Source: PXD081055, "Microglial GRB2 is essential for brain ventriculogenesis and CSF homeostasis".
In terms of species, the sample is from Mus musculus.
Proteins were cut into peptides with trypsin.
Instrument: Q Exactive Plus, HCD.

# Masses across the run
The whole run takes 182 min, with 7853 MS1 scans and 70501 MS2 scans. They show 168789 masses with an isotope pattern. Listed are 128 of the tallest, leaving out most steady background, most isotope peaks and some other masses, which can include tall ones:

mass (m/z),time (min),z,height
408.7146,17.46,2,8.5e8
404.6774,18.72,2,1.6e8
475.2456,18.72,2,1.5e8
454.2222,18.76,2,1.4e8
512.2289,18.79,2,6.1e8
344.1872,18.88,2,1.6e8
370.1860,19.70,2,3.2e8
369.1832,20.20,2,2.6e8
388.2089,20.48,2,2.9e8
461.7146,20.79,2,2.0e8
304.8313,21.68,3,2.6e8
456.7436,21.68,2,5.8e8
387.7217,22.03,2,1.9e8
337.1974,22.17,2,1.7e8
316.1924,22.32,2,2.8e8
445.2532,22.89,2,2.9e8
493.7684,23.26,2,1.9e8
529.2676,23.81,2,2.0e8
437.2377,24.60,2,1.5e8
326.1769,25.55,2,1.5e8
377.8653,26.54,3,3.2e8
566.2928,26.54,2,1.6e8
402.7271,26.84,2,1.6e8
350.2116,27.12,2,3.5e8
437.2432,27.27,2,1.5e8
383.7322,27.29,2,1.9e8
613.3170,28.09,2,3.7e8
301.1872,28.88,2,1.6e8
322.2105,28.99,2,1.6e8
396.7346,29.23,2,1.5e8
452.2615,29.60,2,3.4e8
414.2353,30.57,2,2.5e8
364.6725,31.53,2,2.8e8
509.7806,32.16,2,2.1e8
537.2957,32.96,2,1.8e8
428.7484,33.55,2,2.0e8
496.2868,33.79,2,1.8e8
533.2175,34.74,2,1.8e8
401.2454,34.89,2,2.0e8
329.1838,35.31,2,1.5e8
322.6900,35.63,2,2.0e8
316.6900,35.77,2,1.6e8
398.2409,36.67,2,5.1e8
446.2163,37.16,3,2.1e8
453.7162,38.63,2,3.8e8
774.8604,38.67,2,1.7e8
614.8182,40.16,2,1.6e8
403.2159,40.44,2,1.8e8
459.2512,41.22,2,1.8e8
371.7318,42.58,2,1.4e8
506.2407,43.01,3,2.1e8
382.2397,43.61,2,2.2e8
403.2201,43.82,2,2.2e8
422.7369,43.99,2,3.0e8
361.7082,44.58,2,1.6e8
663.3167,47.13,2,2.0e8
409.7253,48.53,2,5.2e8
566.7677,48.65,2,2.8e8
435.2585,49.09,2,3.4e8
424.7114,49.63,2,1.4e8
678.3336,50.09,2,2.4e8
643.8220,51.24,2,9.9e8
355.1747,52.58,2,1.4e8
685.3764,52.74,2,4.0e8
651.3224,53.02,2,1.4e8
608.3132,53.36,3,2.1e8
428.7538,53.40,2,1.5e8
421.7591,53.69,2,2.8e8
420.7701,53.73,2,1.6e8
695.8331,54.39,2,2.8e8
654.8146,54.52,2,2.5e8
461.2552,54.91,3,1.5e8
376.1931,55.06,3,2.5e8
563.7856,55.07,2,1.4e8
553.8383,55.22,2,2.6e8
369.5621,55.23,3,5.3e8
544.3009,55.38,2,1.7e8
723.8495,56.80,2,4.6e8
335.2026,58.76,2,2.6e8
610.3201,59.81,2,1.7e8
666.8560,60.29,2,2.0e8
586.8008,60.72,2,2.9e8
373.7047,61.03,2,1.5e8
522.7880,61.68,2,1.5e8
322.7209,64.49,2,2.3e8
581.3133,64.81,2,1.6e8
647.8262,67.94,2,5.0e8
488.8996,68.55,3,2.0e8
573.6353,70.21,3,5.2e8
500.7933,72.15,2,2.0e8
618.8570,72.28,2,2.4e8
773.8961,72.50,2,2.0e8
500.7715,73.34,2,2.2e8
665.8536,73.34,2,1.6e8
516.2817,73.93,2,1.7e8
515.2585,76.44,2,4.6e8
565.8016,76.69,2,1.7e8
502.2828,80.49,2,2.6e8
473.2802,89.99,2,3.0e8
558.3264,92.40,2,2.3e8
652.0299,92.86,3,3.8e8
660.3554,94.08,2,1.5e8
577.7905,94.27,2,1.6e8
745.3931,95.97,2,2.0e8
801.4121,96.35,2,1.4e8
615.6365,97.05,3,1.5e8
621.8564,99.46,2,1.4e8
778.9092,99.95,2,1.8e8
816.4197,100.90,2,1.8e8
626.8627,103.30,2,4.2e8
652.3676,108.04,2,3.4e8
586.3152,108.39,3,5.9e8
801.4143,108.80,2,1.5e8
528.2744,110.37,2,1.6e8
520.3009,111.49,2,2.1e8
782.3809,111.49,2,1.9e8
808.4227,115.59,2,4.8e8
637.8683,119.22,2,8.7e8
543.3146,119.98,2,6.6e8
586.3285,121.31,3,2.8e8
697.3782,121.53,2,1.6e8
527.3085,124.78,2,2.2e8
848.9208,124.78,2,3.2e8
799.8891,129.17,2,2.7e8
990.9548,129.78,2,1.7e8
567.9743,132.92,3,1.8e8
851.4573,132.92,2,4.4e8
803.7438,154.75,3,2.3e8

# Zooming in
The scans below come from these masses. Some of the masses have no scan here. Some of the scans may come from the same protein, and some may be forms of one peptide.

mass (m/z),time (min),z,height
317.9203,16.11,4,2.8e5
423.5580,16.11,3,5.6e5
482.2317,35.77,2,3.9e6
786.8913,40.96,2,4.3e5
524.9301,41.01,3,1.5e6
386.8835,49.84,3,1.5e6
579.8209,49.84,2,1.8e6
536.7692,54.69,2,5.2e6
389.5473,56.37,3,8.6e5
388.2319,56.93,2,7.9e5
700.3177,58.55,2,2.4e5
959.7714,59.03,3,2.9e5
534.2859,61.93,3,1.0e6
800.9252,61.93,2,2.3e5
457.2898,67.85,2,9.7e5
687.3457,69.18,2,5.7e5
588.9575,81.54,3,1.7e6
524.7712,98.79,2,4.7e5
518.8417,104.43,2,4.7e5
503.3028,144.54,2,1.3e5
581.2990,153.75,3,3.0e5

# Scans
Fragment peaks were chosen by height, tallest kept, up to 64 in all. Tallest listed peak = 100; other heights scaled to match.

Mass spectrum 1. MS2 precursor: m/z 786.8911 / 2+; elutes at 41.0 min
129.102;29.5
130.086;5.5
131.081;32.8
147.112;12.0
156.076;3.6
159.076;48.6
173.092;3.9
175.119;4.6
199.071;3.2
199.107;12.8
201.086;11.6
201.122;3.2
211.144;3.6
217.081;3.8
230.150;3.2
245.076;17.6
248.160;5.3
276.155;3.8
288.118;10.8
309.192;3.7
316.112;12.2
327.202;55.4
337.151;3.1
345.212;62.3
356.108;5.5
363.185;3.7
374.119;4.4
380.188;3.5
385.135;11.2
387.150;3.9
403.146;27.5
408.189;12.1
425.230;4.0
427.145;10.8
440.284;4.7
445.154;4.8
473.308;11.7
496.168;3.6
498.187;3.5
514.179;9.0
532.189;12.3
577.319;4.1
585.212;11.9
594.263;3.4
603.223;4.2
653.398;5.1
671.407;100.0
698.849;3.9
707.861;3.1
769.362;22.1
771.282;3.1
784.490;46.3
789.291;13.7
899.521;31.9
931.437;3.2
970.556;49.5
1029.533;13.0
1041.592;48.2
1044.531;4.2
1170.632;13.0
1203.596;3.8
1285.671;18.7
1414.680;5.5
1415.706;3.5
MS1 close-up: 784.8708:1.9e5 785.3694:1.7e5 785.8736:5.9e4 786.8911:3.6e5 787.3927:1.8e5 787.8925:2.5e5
Peptide: SAEDEAADLPTKPTK, firm
Protein: PEST proteolytic signal-containing nuclear protein (Pcnp, Q6P8I4)
Ions assigned:
129.10	y1-H2O+
130.09	y1-NH3+
131.08	a2+
147.11	y1+
159.08	b2+
173.09	internal-AE-CO
199.11	internal-PT
201.09	internal-AE
211.14	internal-LP
217.08	internal-ED-CO
230.15	y2-H2O+
245.08	internal-ED
248.16	y2+
288.12	b3+
316.11	internal-AED
327.20	y3-H2O+
345.21	y3+
356.11	internal-EDE-H2O
374.12	internal-EDE
385.14	b4-H2O+
387.15	internal-DEAA
403.15	b4+
440.28	internal-LPTK
445.15	internal-AEDE
473.31	y4+
514.18	b5-H2O+
532.19	b5+
585.21	b6-H2O+
603.22	b6+
653.40	y6-H2O+
671.41	y6+
698.85	y13-H2O++
707.86	y13++
771.28	b8-H2O+
784.49	y7+
789.29	b8+
899.52	y8+
970.56	y9+
1041.59	y10+
1170.63	y11+
1285.67	y12+

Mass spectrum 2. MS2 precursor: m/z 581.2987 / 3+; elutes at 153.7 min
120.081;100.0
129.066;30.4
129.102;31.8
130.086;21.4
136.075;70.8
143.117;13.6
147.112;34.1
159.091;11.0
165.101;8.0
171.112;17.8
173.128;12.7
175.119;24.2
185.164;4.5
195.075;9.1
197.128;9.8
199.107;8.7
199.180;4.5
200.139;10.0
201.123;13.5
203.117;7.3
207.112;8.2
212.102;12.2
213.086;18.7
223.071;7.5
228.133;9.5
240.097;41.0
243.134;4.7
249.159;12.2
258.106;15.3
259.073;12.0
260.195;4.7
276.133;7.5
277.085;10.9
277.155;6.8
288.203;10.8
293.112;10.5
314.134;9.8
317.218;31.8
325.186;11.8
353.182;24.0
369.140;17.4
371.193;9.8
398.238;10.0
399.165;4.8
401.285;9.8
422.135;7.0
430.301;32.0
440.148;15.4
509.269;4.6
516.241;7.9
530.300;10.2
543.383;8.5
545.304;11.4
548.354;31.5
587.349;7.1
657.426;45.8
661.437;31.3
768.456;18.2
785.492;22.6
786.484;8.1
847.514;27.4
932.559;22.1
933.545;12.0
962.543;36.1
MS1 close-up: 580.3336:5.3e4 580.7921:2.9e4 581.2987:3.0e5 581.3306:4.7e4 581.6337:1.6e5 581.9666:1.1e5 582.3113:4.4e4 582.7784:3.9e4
Peptide: EQLYEM(ox)FQNILGIK, firm
Protein: Calcium-dependent secretion activator 1 (Cadps, Q80TJ1)
Ions assigned:
120.08	F immonium
129.10	y1-H2O+
130.09	y1-NH3+
136.08	Y immonium
143.12	internal-LG-CO
147.11	y1+
171.11	internal-LG
200.14	internal-NI-CO
228.13	internal-NI
240.10	b2-H2O+
249.16	internal-LY-CO
258.11	b2+
259.07	internal-EM(ox)-H2O
260.20	y2+
276.13	internal-FQ
277.09	internal-EM(ox)
277.16	internal-LY
293.11	internal-YE
317.22	y3+
353.18	b3-H2O+
371.19	b3+
398.24	internal-NILG
422.14	internal-YEM(ox)-H2O
430.30	y4+
440.15	internal-YEM(ox)
516.24	b4-H2O+
543.38	y5+
657.43	y6+
768.46	y7-NH3+
785.49	y7+
932.56	y8+

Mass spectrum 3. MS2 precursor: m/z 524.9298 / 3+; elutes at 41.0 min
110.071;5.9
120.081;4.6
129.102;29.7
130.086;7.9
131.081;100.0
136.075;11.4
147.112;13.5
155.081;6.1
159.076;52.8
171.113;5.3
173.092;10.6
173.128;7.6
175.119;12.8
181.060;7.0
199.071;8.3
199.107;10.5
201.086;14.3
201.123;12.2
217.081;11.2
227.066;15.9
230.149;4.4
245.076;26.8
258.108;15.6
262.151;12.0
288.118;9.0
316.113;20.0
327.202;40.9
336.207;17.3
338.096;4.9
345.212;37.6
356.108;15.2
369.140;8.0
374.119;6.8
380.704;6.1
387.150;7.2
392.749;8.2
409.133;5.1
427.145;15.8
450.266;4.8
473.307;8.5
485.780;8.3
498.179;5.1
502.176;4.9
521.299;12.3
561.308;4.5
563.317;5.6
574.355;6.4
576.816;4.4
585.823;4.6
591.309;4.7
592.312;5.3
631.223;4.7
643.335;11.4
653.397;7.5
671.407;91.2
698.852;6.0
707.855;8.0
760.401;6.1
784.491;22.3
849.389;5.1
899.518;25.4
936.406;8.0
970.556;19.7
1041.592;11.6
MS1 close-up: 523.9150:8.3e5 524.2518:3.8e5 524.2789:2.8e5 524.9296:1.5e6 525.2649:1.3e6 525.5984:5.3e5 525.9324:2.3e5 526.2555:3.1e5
Same neutral mass as scan 1, in a different charge state and at about the same time. Shared peaks include scan 1's y3+, y4+, y6+, y7+, y8+, y9+, y10+ and y13++.
Peptide: SAEDEAADLPTKPTK, firm
Protein: PEST proteolytic signal-containing nuclear protein (Pcnp, Q6P8I4)
Ions assigned:
129.10	y1-H2O+
130.09	y1-NH3+
131.08	a2+
147.11	y1+
159.08	b2+
171.11	internal-PT-CO
173.09	internal-AE-CO
199.11	internal-PT
201.09	internal-AE
217.08	internal-ED-CO
227.07	internal-ED-H2O
230.15	y2-H2O+
245.08	internal-ED
258.11	internal-AAD
288.12	b3+
316.11	internal-AED
327.20	y3-H2O+
336.21	y6++
345.21	y3+
356.11	internal-EDE-H2O
374.12	internal-EDE
387.15	internal-DEAA
392.75	y7++
450.27	y8++
473.31	y4+
485.78	y9++
521.30	y10++
574.36	y5+
576.82	y11-H2O++
585.82	y11++
643.34	y12++
653.40	y6-H2O+
671.41	y6+
698.85	y13-H2O++
707.86	y13++
784.49	y7+
899.52	y8+
970.56	y9+
1041.59	y10+

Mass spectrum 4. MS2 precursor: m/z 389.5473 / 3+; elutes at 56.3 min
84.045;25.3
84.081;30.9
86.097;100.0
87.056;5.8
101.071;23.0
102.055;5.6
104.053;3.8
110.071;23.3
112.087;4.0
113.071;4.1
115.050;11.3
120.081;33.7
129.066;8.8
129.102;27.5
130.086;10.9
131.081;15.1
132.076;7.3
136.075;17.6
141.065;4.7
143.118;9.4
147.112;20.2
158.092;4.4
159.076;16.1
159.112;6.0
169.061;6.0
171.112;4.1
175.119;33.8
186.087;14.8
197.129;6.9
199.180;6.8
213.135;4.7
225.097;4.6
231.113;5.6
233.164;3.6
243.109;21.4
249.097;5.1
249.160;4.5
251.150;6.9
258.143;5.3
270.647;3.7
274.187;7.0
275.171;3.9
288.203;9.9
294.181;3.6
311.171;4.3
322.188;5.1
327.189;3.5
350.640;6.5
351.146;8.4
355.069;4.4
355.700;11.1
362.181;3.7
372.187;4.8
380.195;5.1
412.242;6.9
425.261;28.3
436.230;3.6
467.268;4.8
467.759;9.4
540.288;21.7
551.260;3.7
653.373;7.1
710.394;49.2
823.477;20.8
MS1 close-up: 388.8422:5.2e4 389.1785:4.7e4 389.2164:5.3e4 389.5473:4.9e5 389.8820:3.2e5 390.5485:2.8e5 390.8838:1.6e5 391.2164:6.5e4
Peptide: TGGQLGLDHLR, firm
Protein: Rab3 GTPase-activating protein catalytic subunit (Rab3gap1, Q80UJ7)
Ions assigned:
84.05	Q-NH3 immonium
86.10	L/I immonium
87.06	internal-GG-CO
101.07	Q immonium
110.07	H immonium
112.09	R-NH3 immonium
115.05	internal-GG
131.08	a2+
141.07	b2-H2O+
143.12	internal-LG-CO
158.09	y1-NH3+
159.08	b2+
171.11	internal-LG
175.12	y1+
186.09	internal-GQ
213.14	y3++
243.11	internal-GGQ
251.15	internal-HL
270.65	y4++
288.20	y2+
327.19	y5++
355.70	y6++
412.24	y7++
425.26	y3+
467.27	y8-H2O++
467.76	y8-NH3++
540.29	y4+
653.37	y5+
710.39	y6+
823.48	y7+

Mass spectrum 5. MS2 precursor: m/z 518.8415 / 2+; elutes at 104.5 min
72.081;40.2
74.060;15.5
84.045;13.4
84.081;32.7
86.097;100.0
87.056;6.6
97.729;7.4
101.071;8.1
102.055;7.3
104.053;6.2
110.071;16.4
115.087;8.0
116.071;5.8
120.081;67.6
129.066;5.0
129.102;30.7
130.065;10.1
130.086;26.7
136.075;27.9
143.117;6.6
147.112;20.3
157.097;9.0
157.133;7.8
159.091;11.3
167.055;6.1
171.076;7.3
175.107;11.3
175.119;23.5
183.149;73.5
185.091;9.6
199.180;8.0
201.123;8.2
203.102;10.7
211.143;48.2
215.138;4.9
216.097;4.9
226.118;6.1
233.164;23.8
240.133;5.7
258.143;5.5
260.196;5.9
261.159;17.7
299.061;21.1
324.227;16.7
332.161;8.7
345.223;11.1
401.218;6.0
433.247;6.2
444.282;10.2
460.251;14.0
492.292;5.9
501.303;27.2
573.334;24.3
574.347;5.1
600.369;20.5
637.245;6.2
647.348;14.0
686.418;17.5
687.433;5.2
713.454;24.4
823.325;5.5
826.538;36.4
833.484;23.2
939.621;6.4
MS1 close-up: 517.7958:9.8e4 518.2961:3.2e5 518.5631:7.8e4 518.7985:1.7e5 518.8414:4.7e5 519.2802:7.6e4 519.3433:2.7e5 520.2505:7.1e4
Peptide: PIILVGPSLK, firm
Protein: Voltage-dependent L-type calcium channel subunit beta-1 (Cacnb1, Q8R3Z5)
Ions assigned:
72.08	V immonium
84.08	K-NH3 immonium
86.10	L/I immonium
129.10	y1-H2O+
130.09	y1-NH3+
147.11	y1+
157.10	internal-VG
183.15	a2+
185.09	internal-PS
201.12	internal-SL
211.14	b2+
260.20	y2+
324.23	b3+
444.28	y4+
501.30	y5+
600.37	y6+
713.45	y7+
826.54	y8+
939.62	y9+

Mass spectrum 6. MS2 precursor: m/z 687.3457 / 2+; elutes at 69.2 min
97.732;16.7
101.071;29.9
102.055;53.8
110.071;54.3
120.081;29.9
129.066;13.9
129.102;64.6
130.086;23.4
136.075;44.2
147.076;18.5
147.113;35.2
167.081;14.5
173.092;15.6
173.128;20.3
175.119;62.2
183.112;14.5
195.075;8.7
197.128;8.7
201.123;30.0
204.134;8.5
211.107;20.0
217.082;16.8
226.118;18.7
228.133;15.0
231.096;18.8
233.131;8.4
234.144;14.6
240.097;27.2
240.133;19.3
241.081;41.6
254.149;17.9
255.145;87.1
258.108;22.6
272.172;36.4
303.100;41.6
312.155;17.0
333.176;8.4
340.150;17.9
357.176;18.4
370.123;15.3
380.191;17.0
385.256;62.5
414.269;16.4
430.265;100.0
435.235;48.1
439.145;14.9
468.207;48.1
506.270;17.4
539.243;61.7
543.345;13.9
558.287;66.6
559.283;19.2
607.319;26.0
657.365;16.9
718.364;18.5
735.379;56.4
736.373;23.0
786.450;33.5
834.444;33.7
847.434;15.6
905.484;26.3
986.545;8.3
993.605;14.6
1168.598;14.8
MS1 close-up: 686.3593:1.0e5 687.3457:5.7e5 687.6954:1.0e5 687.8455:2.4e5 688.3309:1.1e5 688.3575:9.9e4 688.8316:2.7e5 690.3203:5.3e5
Peptide: EEESLENIPSVK, good
Protein: Rab3 GTPase-activating protein catalytic subunit (Rab3gap1, Q80UJ7)
Ions assigned:
102.06	a1+
129.10	y1-H2O+
130.09	y1-NH3+
147.11	y1+
231.10	a2+
241.08	b2-H2O+
370.12	b3-H2O+
430.27	y4+
543.35	y5+
786.45	y7+
986.55	y9+

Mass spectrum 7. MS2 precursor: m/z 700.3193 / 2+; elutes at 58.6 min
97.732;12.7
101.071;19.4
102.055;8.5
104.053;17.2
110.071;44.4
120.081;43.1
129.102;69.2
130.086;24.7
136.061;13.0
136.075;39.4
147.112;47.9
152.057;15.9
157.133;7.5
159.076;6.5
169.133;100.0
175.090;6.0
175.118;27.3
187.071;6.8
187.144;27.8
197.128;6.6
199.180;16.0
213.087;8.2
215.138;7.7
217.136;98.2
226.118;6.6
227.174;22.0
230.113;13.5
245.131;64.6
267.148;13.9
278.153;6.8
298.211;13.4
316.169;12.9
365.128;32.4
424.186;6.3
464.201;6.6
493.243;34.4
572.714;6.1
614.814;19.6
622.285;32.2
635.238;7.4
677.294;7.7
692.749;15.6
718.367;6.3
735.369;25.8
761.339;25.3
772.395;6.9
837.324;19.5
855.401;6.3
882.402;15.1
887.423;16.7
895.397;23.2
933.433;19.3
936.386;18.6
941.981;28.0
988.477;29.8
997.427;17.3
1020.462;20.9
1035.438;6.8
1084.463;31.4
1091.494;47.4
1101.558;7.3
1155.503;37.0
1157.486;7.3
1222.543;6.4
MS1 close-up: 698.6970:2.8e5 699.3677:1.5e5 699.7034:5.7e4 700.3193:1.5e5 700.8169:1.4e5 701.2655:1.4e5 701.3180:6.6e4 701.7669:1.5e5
Peptide: LMASDM(ox)IESC(cam)VK, firm
Protein: Calcium-dependent secretion activator 1 (Cadps, Q80TJ1)
Ions assigned:
102.06	E immonium
104.05	M immonium
129.10	y1-H2O+
130.09	y1-NH3+
147.11	y1+
217.14	a2+
245.13	b2+
316.17	b3+
493.24	y4+
622.29	y5+
735.37	y6+
882.40	y7+
933.43	y8-CH4SO+
997.43	y8+
1020.46	y9-CH4SO+
1084.46	y9+
1155.50	y10+
1222.54	y11-CH4SO+

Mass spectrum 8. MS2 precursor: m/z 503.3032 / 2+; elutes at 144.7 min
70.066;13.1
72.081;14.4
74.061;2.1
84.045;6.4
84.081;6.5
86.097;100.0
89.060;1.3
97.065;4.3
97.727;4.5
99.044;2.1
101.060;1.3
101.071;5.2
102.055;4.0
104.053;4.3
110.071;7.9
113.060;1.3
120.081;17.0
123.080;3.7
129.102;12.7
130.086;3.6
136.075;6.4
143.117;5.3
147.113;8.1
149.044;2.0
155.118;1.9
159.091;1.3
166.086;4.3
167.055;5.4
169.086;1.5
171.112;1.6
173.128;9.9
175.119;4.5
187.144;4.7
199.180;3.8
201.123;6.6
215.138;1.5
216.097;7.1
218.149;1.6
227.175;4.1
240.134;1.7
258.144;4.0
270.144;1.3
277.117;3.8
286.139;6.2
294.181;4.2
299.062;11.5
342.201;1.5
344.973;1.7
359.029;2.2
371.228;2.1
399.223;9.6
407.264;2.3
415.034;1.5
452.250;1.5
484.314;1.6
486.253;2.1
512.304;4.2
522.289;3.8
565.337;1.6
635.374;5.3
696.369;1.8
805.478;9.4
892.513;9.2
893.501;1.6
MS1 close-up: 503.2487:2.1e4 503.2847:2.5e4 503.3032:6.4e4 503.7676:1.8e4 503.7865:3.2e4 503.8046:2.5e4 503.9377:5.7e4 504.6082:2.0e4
Peptide: LSGLLDIFK, firm
Protein: Rab3 GTPase-activating protein catalytic subunit (Rab3gap1, Q80UJ7)
Ions assigned:
84.08	K-NH3 immonium
86.10	L/I immonium
120.08	F immonium
129.10	y1-H2O+
130.09	y1-NH3+
143.12	internal-GL-CO
147.11	y1+
171.11	internal-GL
173.13	a2+
199.18	internal-LL-CO
201.12	b2+
227.18	internal-LL
240.13	b3-H2O+
258.14	b3+
294.18	y2+
342.20	internal-LLD
371.23	b4+
399.22	internal-GLLD
407.26	y3+
484.31	b5+
522.29	y4+
635.37	y5+
805.48	y7+
892.51	y8+

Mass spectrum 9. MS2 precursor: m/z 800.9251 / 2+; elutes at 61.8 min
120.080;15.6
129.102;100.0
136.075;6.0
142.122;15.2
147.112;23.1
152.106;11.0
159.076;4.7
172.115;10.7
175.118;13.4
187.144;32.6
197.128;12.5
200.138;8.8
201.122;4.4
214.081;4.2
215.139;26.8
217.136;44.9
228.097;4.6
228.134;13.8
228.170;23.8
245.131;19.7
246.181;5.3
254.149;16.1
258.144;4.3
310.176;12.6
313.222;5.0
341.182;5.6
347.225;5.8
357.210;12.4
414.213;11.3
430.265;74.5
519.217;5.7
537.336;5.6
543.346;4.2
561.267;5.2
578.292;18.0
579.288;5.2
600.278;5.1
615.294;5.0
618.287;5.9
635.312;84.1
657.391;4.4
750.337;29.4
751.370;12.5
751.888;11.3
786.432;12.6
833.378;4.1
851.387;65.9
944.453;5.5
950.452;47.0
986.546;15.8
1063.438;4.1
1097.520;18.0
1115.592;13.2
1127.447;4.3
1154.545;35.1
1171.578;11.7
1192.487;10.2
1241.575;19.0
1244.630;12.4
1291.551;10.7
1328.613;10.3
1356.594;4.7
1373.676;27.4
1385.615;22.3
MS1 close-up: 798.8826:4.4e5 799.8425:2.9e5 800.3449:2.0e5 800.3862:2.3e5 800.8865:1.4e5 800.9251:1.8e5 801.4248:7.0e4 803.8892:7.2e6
Relative to scan 6, this peptide measures about 227.16 Da heavier. The peaks in common include scan 6's y1+, y4+, y5+, y7+ and y9+.
Peptide: VKEEESLENIPSVK, firm
Protein: Rab3 GTPase-activating protein catalytic subunit (Rab3gap1, Q80UJ7)
Ions assigned:
129.10	y1-H2O+
147.11	y1+
228.17	b2+
246.18	y2+
357.21	b3+
430.27	y4+
543.35	y5+
615.29	b5+
657.39	y6+
786.43	y7+
944.45	b8+
986.55	y9+
1115.59	y10+
1154.55	b10-NH3+
1171.58	b10+
1244.63	y11+
1373.68	y12+
Another precursor seems to contribute: LTGSSGFVTDGPGNYK, 2+, precursor 800.39. Ions: b2+ 215.14, y2+ 310.18, y5+ 578.29, y6+ 635.31, y7+ 750.34, y8+ 851.39, y9+ 950.45, y10+ 1097.52, y12+ 1241.58, y13+ 1328.61

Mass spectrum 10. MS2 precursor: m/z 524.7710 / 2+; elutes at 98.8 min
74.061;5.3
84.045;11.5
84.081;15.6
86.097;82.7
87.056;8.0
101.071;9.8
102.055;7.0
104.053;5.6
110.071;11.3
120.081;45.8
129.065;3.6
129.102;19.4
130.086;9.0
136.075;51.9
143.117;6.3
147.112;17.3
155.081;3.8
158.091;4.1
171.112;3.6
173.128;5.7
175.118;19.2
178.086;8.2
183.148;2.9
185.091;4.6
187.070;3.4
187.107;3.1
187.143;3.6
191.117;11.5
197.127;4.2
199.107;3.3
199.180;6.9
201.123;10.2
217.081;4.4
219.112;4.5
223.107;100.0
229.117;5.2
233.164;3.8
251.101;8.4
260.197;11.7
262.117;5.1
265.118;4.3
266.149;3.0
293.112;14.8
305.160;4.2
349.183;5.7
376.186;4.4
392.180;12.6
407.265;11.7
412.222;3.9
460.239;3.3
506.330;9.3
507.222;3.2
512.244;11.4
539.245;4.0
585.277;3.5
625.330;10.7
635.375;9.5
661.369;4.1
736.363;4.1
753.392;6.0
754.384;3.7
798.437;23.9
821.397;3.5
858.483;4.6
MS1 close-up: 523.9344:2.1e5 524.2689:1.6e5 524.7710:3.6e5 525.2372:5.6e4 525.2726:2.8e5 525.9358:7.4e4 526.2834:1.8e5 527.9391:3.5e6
Peptide: SYYEVFLK, firm
Protein: Calcium-dependent secretion activator 1 (Cadps, Q80TJ1) (or a close relative)
Ions assigned:
84.05	E-H2O immonium
84.08	K-NH3 immonium
86.10	L/I immonium
102.06	E immonium
120.08	F immonium
129.10	y1-H2O+
130.09	y1-NH3+
136.08	Y immonium
147.11	y1+
201.12	internal-EV-CO
223.11	a2+
229.12	internal-EV
251.10	b2+
260.20	y2+
265.12	internal-YE-CO
293.11	internal-YE
376.19	internal-EVF
392.18	internal-YEV
407.27	y3+
506.33	y4+
539.25	internal-YEVF
635.38	y5+
798.44	y6+

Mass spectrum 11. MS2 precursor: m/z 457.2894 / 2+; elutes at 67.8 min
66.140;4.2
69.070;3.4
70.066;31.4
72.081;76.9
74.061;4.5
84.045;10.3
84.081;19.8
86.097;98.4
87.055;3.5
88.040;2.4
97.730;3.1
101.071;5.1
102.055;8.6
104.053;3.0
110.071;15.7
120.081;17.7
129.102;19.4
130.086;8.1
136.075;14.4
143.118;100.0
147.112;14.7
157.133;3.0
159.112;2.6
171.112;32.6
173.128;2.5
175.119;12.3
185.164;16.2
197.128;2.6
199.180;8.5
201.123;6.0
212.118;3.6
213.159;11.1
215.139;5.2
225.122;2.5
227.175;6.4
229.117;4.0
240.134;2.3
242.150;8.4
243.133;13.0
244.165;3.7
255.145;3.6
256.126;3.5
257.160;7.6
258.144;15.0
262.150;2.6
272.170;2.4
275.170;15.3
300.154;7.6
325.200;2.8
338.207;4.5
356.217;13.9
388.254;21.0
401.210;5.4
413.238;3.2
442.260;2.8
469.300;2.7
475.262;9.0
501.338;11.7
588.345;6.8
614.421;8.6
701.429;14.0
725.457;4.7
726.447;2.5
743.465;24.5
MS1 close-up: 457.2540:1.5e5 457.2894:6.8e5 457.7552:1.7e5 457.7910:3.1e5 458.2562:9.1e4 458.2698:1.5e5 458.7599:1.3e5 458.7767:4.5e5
Peptide: AVELIIQK, firm
Protein: RNA-binding protein Nova-1 (Nova1, Q9JKN6)
Ions assigned:
72.08	V immonium
84.05	E-H2O immonium
84.08	K-NH3 immonium
86.10	L/I immonium
101.07	Q immonium
102.06	E immonium
129.10	y1-H2O+
130.09	y1-NH3+
143.12	a2+
147.11	y1+
171.11	b2+
199.18	internal-LI-CO
201.12	internal-VE-CO
215.14	internal-EL-CO
225.12	internal-EL-H2O
227.18	internal-LI
229.12	internal-VE
242.15	internal-IQ
243.13	internal-EL
257.16	y2-H2O+
258.14	y2-NH3+
275.17	y2+
300.15	b3+
338.21	internal-ELI-H2O
356.22	internal-ELI
388.25	y3+
413.24	b4+
469.30	internal-ELII
501.34	y4+
614.42	y5+
725.46	y6-H2O+
743.47	y6+

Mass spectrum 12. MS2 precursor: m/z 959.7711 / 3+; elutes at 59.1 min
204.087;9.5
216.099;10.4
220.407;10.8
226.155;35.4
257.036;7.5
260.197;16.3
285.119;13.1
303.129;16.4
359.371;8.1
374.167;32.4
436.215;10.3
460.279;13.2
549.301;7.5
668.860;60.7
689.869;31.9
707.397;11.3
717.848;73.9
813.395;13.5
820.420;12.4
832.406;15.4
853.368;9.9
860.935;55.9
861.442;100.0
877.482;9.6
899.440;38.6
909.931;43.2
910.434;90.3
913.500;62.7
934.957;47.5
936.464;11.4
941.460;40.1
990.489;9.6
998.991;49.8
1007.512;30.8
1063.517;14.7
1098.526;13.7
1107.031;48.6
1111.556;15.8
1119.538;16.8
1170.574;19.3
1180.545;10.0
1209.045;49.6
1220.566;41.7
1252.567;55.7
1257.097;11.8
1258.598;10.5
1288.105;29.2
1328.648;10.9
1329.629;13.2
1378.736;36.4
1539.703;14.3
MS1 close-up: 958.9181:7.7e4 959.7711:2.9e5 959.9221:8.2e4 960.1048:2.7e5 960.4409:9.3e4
Peptide: SSQASGM(ox)SEQASATC(cam)PPRDPEQVAELK, firm
Protein: General vesicular transport factor p115 (Uso1, Q9Z1Z0)
Ions assigned:
216.10	internal-SQ
260.20	y2+
285.12	b3-H2O+
303.13	b3+
374.17	b4+
460.28	y4+
689.87	y12++
820.42	y14++
899.44	y16++
913.50	y8+
934.96	y17++
990.49	y18-NH3++
998.99	y18++
1063.52	y19++
1098.53	y20-NH3++
1107.03	y20++
1180.55	y21++
1209.05	y22++
1220.57	y23-CH4SO++
1252.57	y23++
1288.11	y24++
1378.74	y12+

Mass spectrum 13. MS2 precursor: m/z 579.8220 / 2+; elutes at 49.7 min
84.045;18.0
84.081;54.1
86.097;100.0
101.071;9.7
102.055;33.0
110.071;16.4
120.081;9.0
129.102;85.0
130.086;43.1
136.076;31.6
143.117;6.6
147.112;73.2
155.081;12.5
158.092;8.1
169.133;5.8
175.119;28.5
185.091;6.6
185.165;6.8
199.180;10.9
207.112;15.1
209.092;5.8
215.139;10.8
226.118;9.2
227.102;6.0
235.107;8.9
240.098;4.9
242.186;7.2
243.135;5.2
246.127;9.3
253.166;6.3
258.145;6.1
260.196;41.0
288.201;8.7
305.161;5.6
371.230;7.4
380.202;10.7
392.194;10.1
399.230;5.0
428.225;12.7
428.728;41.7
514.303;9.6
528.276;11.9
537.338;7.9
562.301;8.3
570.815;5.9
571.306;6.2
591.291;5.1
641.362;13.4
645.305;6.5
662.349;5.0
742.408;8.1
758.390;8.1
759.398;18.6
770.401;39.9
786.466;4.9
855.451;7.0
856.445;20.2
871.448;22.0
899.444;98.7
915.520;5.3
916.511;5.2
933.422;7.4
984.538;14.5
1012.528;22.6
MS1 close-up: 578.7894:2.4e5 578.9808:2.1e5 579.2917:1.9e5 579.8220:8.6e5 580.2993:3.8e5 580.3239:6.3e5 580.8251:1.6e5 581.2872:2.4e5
Peptide: LREEIEELK, firm
Protein: General vesicular transport factor p115 (Uso1, Q9Z1Z0)
Ions assigned:
84.05	E-H2O immonium
84.08	K-NH3 immonium
86.10	L/I immonium
102.06	E immonium
129.10	y1-H2O+
130.09	y1-NH3+
147.11	y1+
215.14	internal-EI-CO
242.19	y2-H2O+
243.14	internal-EI
253.17	b2-NH3+
260.20	y2+
371.23	y3-H2O+
399.23	b3+
528.28	b4+
570.82	prec-H2O++
571.31	prec-NH3++
641.36	b5+
742.41	a6+
770.40	b6+
871.45	a7+
899.44	b7+
984.54	a8+
1012.53	b8+

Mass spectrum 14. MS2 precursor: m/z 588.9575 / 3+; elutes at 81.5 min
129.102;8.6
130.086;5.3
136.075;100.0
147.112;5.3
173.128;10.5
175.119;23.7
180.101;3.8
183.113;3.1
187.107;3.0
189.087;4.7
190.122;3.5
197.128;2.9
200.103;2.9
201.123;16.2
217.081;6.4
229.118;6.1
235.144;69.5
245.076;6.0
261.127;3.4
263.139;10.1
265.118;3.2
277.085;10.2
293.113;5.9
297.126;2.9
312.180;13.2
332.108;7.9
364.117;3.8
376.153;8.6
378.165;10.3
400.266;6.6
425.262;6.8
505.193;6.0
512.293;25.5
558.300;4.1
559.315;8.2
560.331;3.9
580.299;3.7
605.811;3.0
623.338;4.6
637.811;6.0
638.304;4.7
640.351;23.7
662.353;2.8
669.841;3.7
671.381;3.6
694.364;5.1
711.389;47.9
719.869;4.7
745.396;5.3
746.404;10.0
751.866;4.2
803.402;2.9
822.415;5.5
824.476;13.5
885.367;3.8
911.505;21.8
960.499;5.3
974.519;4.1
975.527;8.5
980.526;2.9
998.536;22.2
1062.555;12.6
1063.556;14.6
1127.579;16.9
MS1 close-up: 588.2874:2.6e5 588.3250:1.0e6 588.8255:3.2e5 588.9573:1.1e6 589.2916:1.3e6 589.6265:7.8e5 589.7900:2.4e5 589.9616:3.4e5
Peptide: YVDLM(ox)ESSIAQSIHR, firm
Protein: Calcium-dependent secretion activator 1 (Cadps, Q80TJ1)
Ions assigned:
136.08	Y immonium
173.13	internal-SI-CO
175.12	y1+
183.11	internal-SI-H2O
189.09	internal-ES-CO
200.10	internal-AQ
201.12	internal-SI
217.08	internal-ES
229.12	internal-DL
235.14	a2+
261.13	internal-LM(ox)
263.14	b2+
277.09	internal-M(ox)E
312.18	y2+
364.12	internal-M(ox)ES
376.15	internal-DLM(ox)
378.17	b3+
425.26	y3+
505.19	internal-DLM(ox)E
512.29	y4+
605.81	y11-CH4SO++
637.81	y11++
640.35	y5+
711.39	y6+
719.87	y13-CH4SO++
751.87	y13++
824.48	y7+
911.51	y8+
980.53	y9-H2O+
998.54	y9+
1127.58	y10+

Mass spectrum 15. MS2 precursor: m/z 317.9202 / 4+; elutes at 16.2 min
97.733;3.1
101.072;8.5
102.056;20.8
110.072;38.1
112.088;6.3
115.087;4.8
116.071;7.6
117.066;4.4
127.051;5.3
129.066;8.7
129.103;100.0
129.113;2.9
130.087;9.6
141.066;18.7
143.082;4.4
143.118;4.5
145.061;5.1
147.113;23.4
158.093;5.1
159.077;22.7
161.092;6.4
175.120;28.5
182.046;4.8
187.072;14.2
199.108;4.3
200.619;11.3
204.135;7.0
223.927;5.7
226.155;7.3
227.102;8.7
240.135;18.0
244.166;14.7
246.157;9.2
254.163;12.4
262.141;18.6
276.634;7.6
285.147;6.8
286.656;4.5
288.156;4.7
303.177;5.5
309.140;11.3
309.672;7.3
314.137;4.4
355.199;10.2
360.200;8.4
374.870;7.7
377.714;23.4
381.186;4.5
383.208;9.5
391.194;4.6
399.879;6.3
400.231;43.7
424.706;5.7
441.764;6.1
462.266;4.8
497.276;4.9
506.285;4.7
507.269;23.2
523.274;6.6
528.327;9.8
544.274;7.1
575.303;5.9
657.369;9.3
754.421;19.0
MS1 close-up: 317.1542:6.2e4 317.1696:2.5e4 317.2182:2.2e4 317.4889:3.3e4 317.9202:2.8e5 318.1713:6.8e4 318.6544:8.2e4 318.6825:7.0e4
Peptide: AGEEKPEKPQR, firm
Protein: PEST proteolytic signal-containing nuclear protein (Pcnp, Q6P8I4)
Ions assigned:
101.07	a2+
102.06	E immonium
112.09	R-NH3 immonium
129.07	b2+
129.11	R immonium
158.09	y1-NH3+
175.12	y1+
200.62	y3++
303.18	y2+
355.20	internal-EKP
377.71	y6++
383.21	y3-NH3+
399.88	y10+++
400.23	y3+
441.76	y7++
497.28	y8-H2O++
506.29	y8++
528.33	y4+
657.37	y5+
754.42	y6+

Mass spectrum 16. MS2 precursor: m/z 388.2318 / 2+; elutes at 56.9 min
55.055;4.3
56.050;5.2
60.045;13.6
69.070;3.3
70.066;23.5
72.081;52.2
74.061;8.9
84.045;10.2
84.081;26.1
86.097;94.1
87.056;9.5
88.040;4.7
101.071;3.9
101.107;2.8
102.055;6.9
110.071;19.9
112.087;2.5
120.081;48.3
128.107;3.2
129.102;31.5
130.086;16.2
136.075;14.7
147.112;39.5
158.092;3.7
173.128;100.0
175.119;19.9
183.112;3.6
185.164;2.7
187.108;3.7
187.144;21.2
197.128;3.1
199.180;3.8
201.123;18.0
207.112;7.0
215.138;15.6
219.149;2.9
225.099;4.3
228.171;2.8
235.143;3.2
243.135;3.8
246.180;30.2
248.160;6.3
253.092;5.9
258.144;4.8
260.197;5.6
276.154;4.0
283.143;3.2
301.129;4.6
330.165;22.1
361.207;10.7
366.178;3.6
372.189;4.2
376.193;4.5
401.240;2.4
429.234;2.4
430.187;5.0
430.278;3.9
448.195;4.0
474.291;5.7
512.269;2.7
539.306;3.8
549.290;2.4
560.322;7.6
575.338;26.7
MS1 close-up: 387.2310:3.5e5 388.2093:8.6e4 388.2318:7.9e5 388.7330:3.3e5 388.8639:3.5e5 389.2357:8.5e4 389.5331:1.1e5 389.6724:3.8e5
Peptide: SLTLDVK, firm
Protein: Vascular cell adhesion protein 1 (Vcam1, P29533)
Ions assigned:
60.05	a1+
72.08	V immonium
74.06	T immonium
84.08	K-NH3 immonium
86.10	L/I immonium
88.04	D immonium
101.11	K immonium
129.10	y1-H2O+
130.09	y1-NH3+
147.11	y1+
173.13	a2+
183.11	b2-H2O+
187.14	internal-LT-CO
197.13	internal-LT-H2O
201.12	b2+
215.14	internal-LT
228.17	y2-H2O+
246.18	y2+
330.17	internal-TLD
361.21	y3+
429.23	internal-TLDV
474.29	y4+
512.27	b5-H2O+
575.34	y5+

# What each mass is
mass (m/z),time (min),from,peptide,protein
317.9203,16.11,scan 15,AGEEKPEKPQR,Pcnp
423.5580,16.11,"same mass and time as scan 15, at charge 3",AGEEKPEKPQR,Pcnp
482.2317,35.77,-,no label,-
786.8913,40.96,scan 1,SAEDEAADLPTKPTK,Pcnp
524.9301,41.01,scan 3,SAEDEAADLPTKPTK,Pcnp
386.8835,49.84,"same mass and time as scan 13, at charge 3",LREEIEELK,Uso1
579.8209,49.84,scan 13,LREEIEELK,Uso1
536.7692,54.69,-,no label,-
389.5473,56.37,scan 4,TGGQLGLDHLR,Rab3gap1
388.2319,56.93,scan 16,SLTLDVK,Vcam1
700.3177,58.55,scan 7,LMASDM(ox)IESC(cam)VK,Cadps
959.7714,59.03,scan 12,SSQASGM(ox)SEQASATC(cam)PPRDPEQVAELK,Uso1
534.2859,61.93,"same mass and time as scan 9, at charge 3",VKEEESLENIPSVK,Rab3gap1
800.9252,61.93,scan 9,VKEEESLENIPSVK,Rab3gap1
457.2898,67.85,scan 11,AVELIIQK,Nova1
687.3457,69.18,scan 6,EEESLENIPSVK,Rab3gap1
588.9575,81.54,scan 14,YVDLM(ox)ESSIAQSIHR,Cadps
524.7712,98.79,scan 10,SYYEVFLK,Cadps (or a close relative)
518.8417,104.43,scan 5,PIILVGPSLK,Cacnb1
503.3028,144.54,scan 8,LSGLLDIFK,Rab3gap1
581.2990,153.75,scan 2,EQLYEM(ox)FQNILGIK,Cadps

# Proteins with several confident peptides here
- Scans 1, 3 and 15: 2 peptides of PEST proteolytic signal-containing nuclear protein (Pcnp, Q6P8I4). These scans cover residues 6-16 and 53-67 of its 178 residues.
- Scans 2, 7, 10 and 14: 4 peptides of Calcium-dependent secretion activator 1 (Cadps, Q80TJ1). These scans cover residues 180-187, 269-282, 986-1000 and 1100-1111 of its 1355 residues. 1 of the peptides could also come from a close relative.
- Scans 4, 6, 8 and 9: 4 peptides of Rab3 GTPase-activating protein catalytic subunit (Rab3gap1, Q80UJ7). These scans cover residues 205-213, 552-562 and 792-805 of its 981 residues.
- Scans 12 and 13: 2 peptides of General vesicular transport factor p115 (Uso1, Q9Z1Z0). These scans cover residues 735-743 and 765-791 of its 959 residues.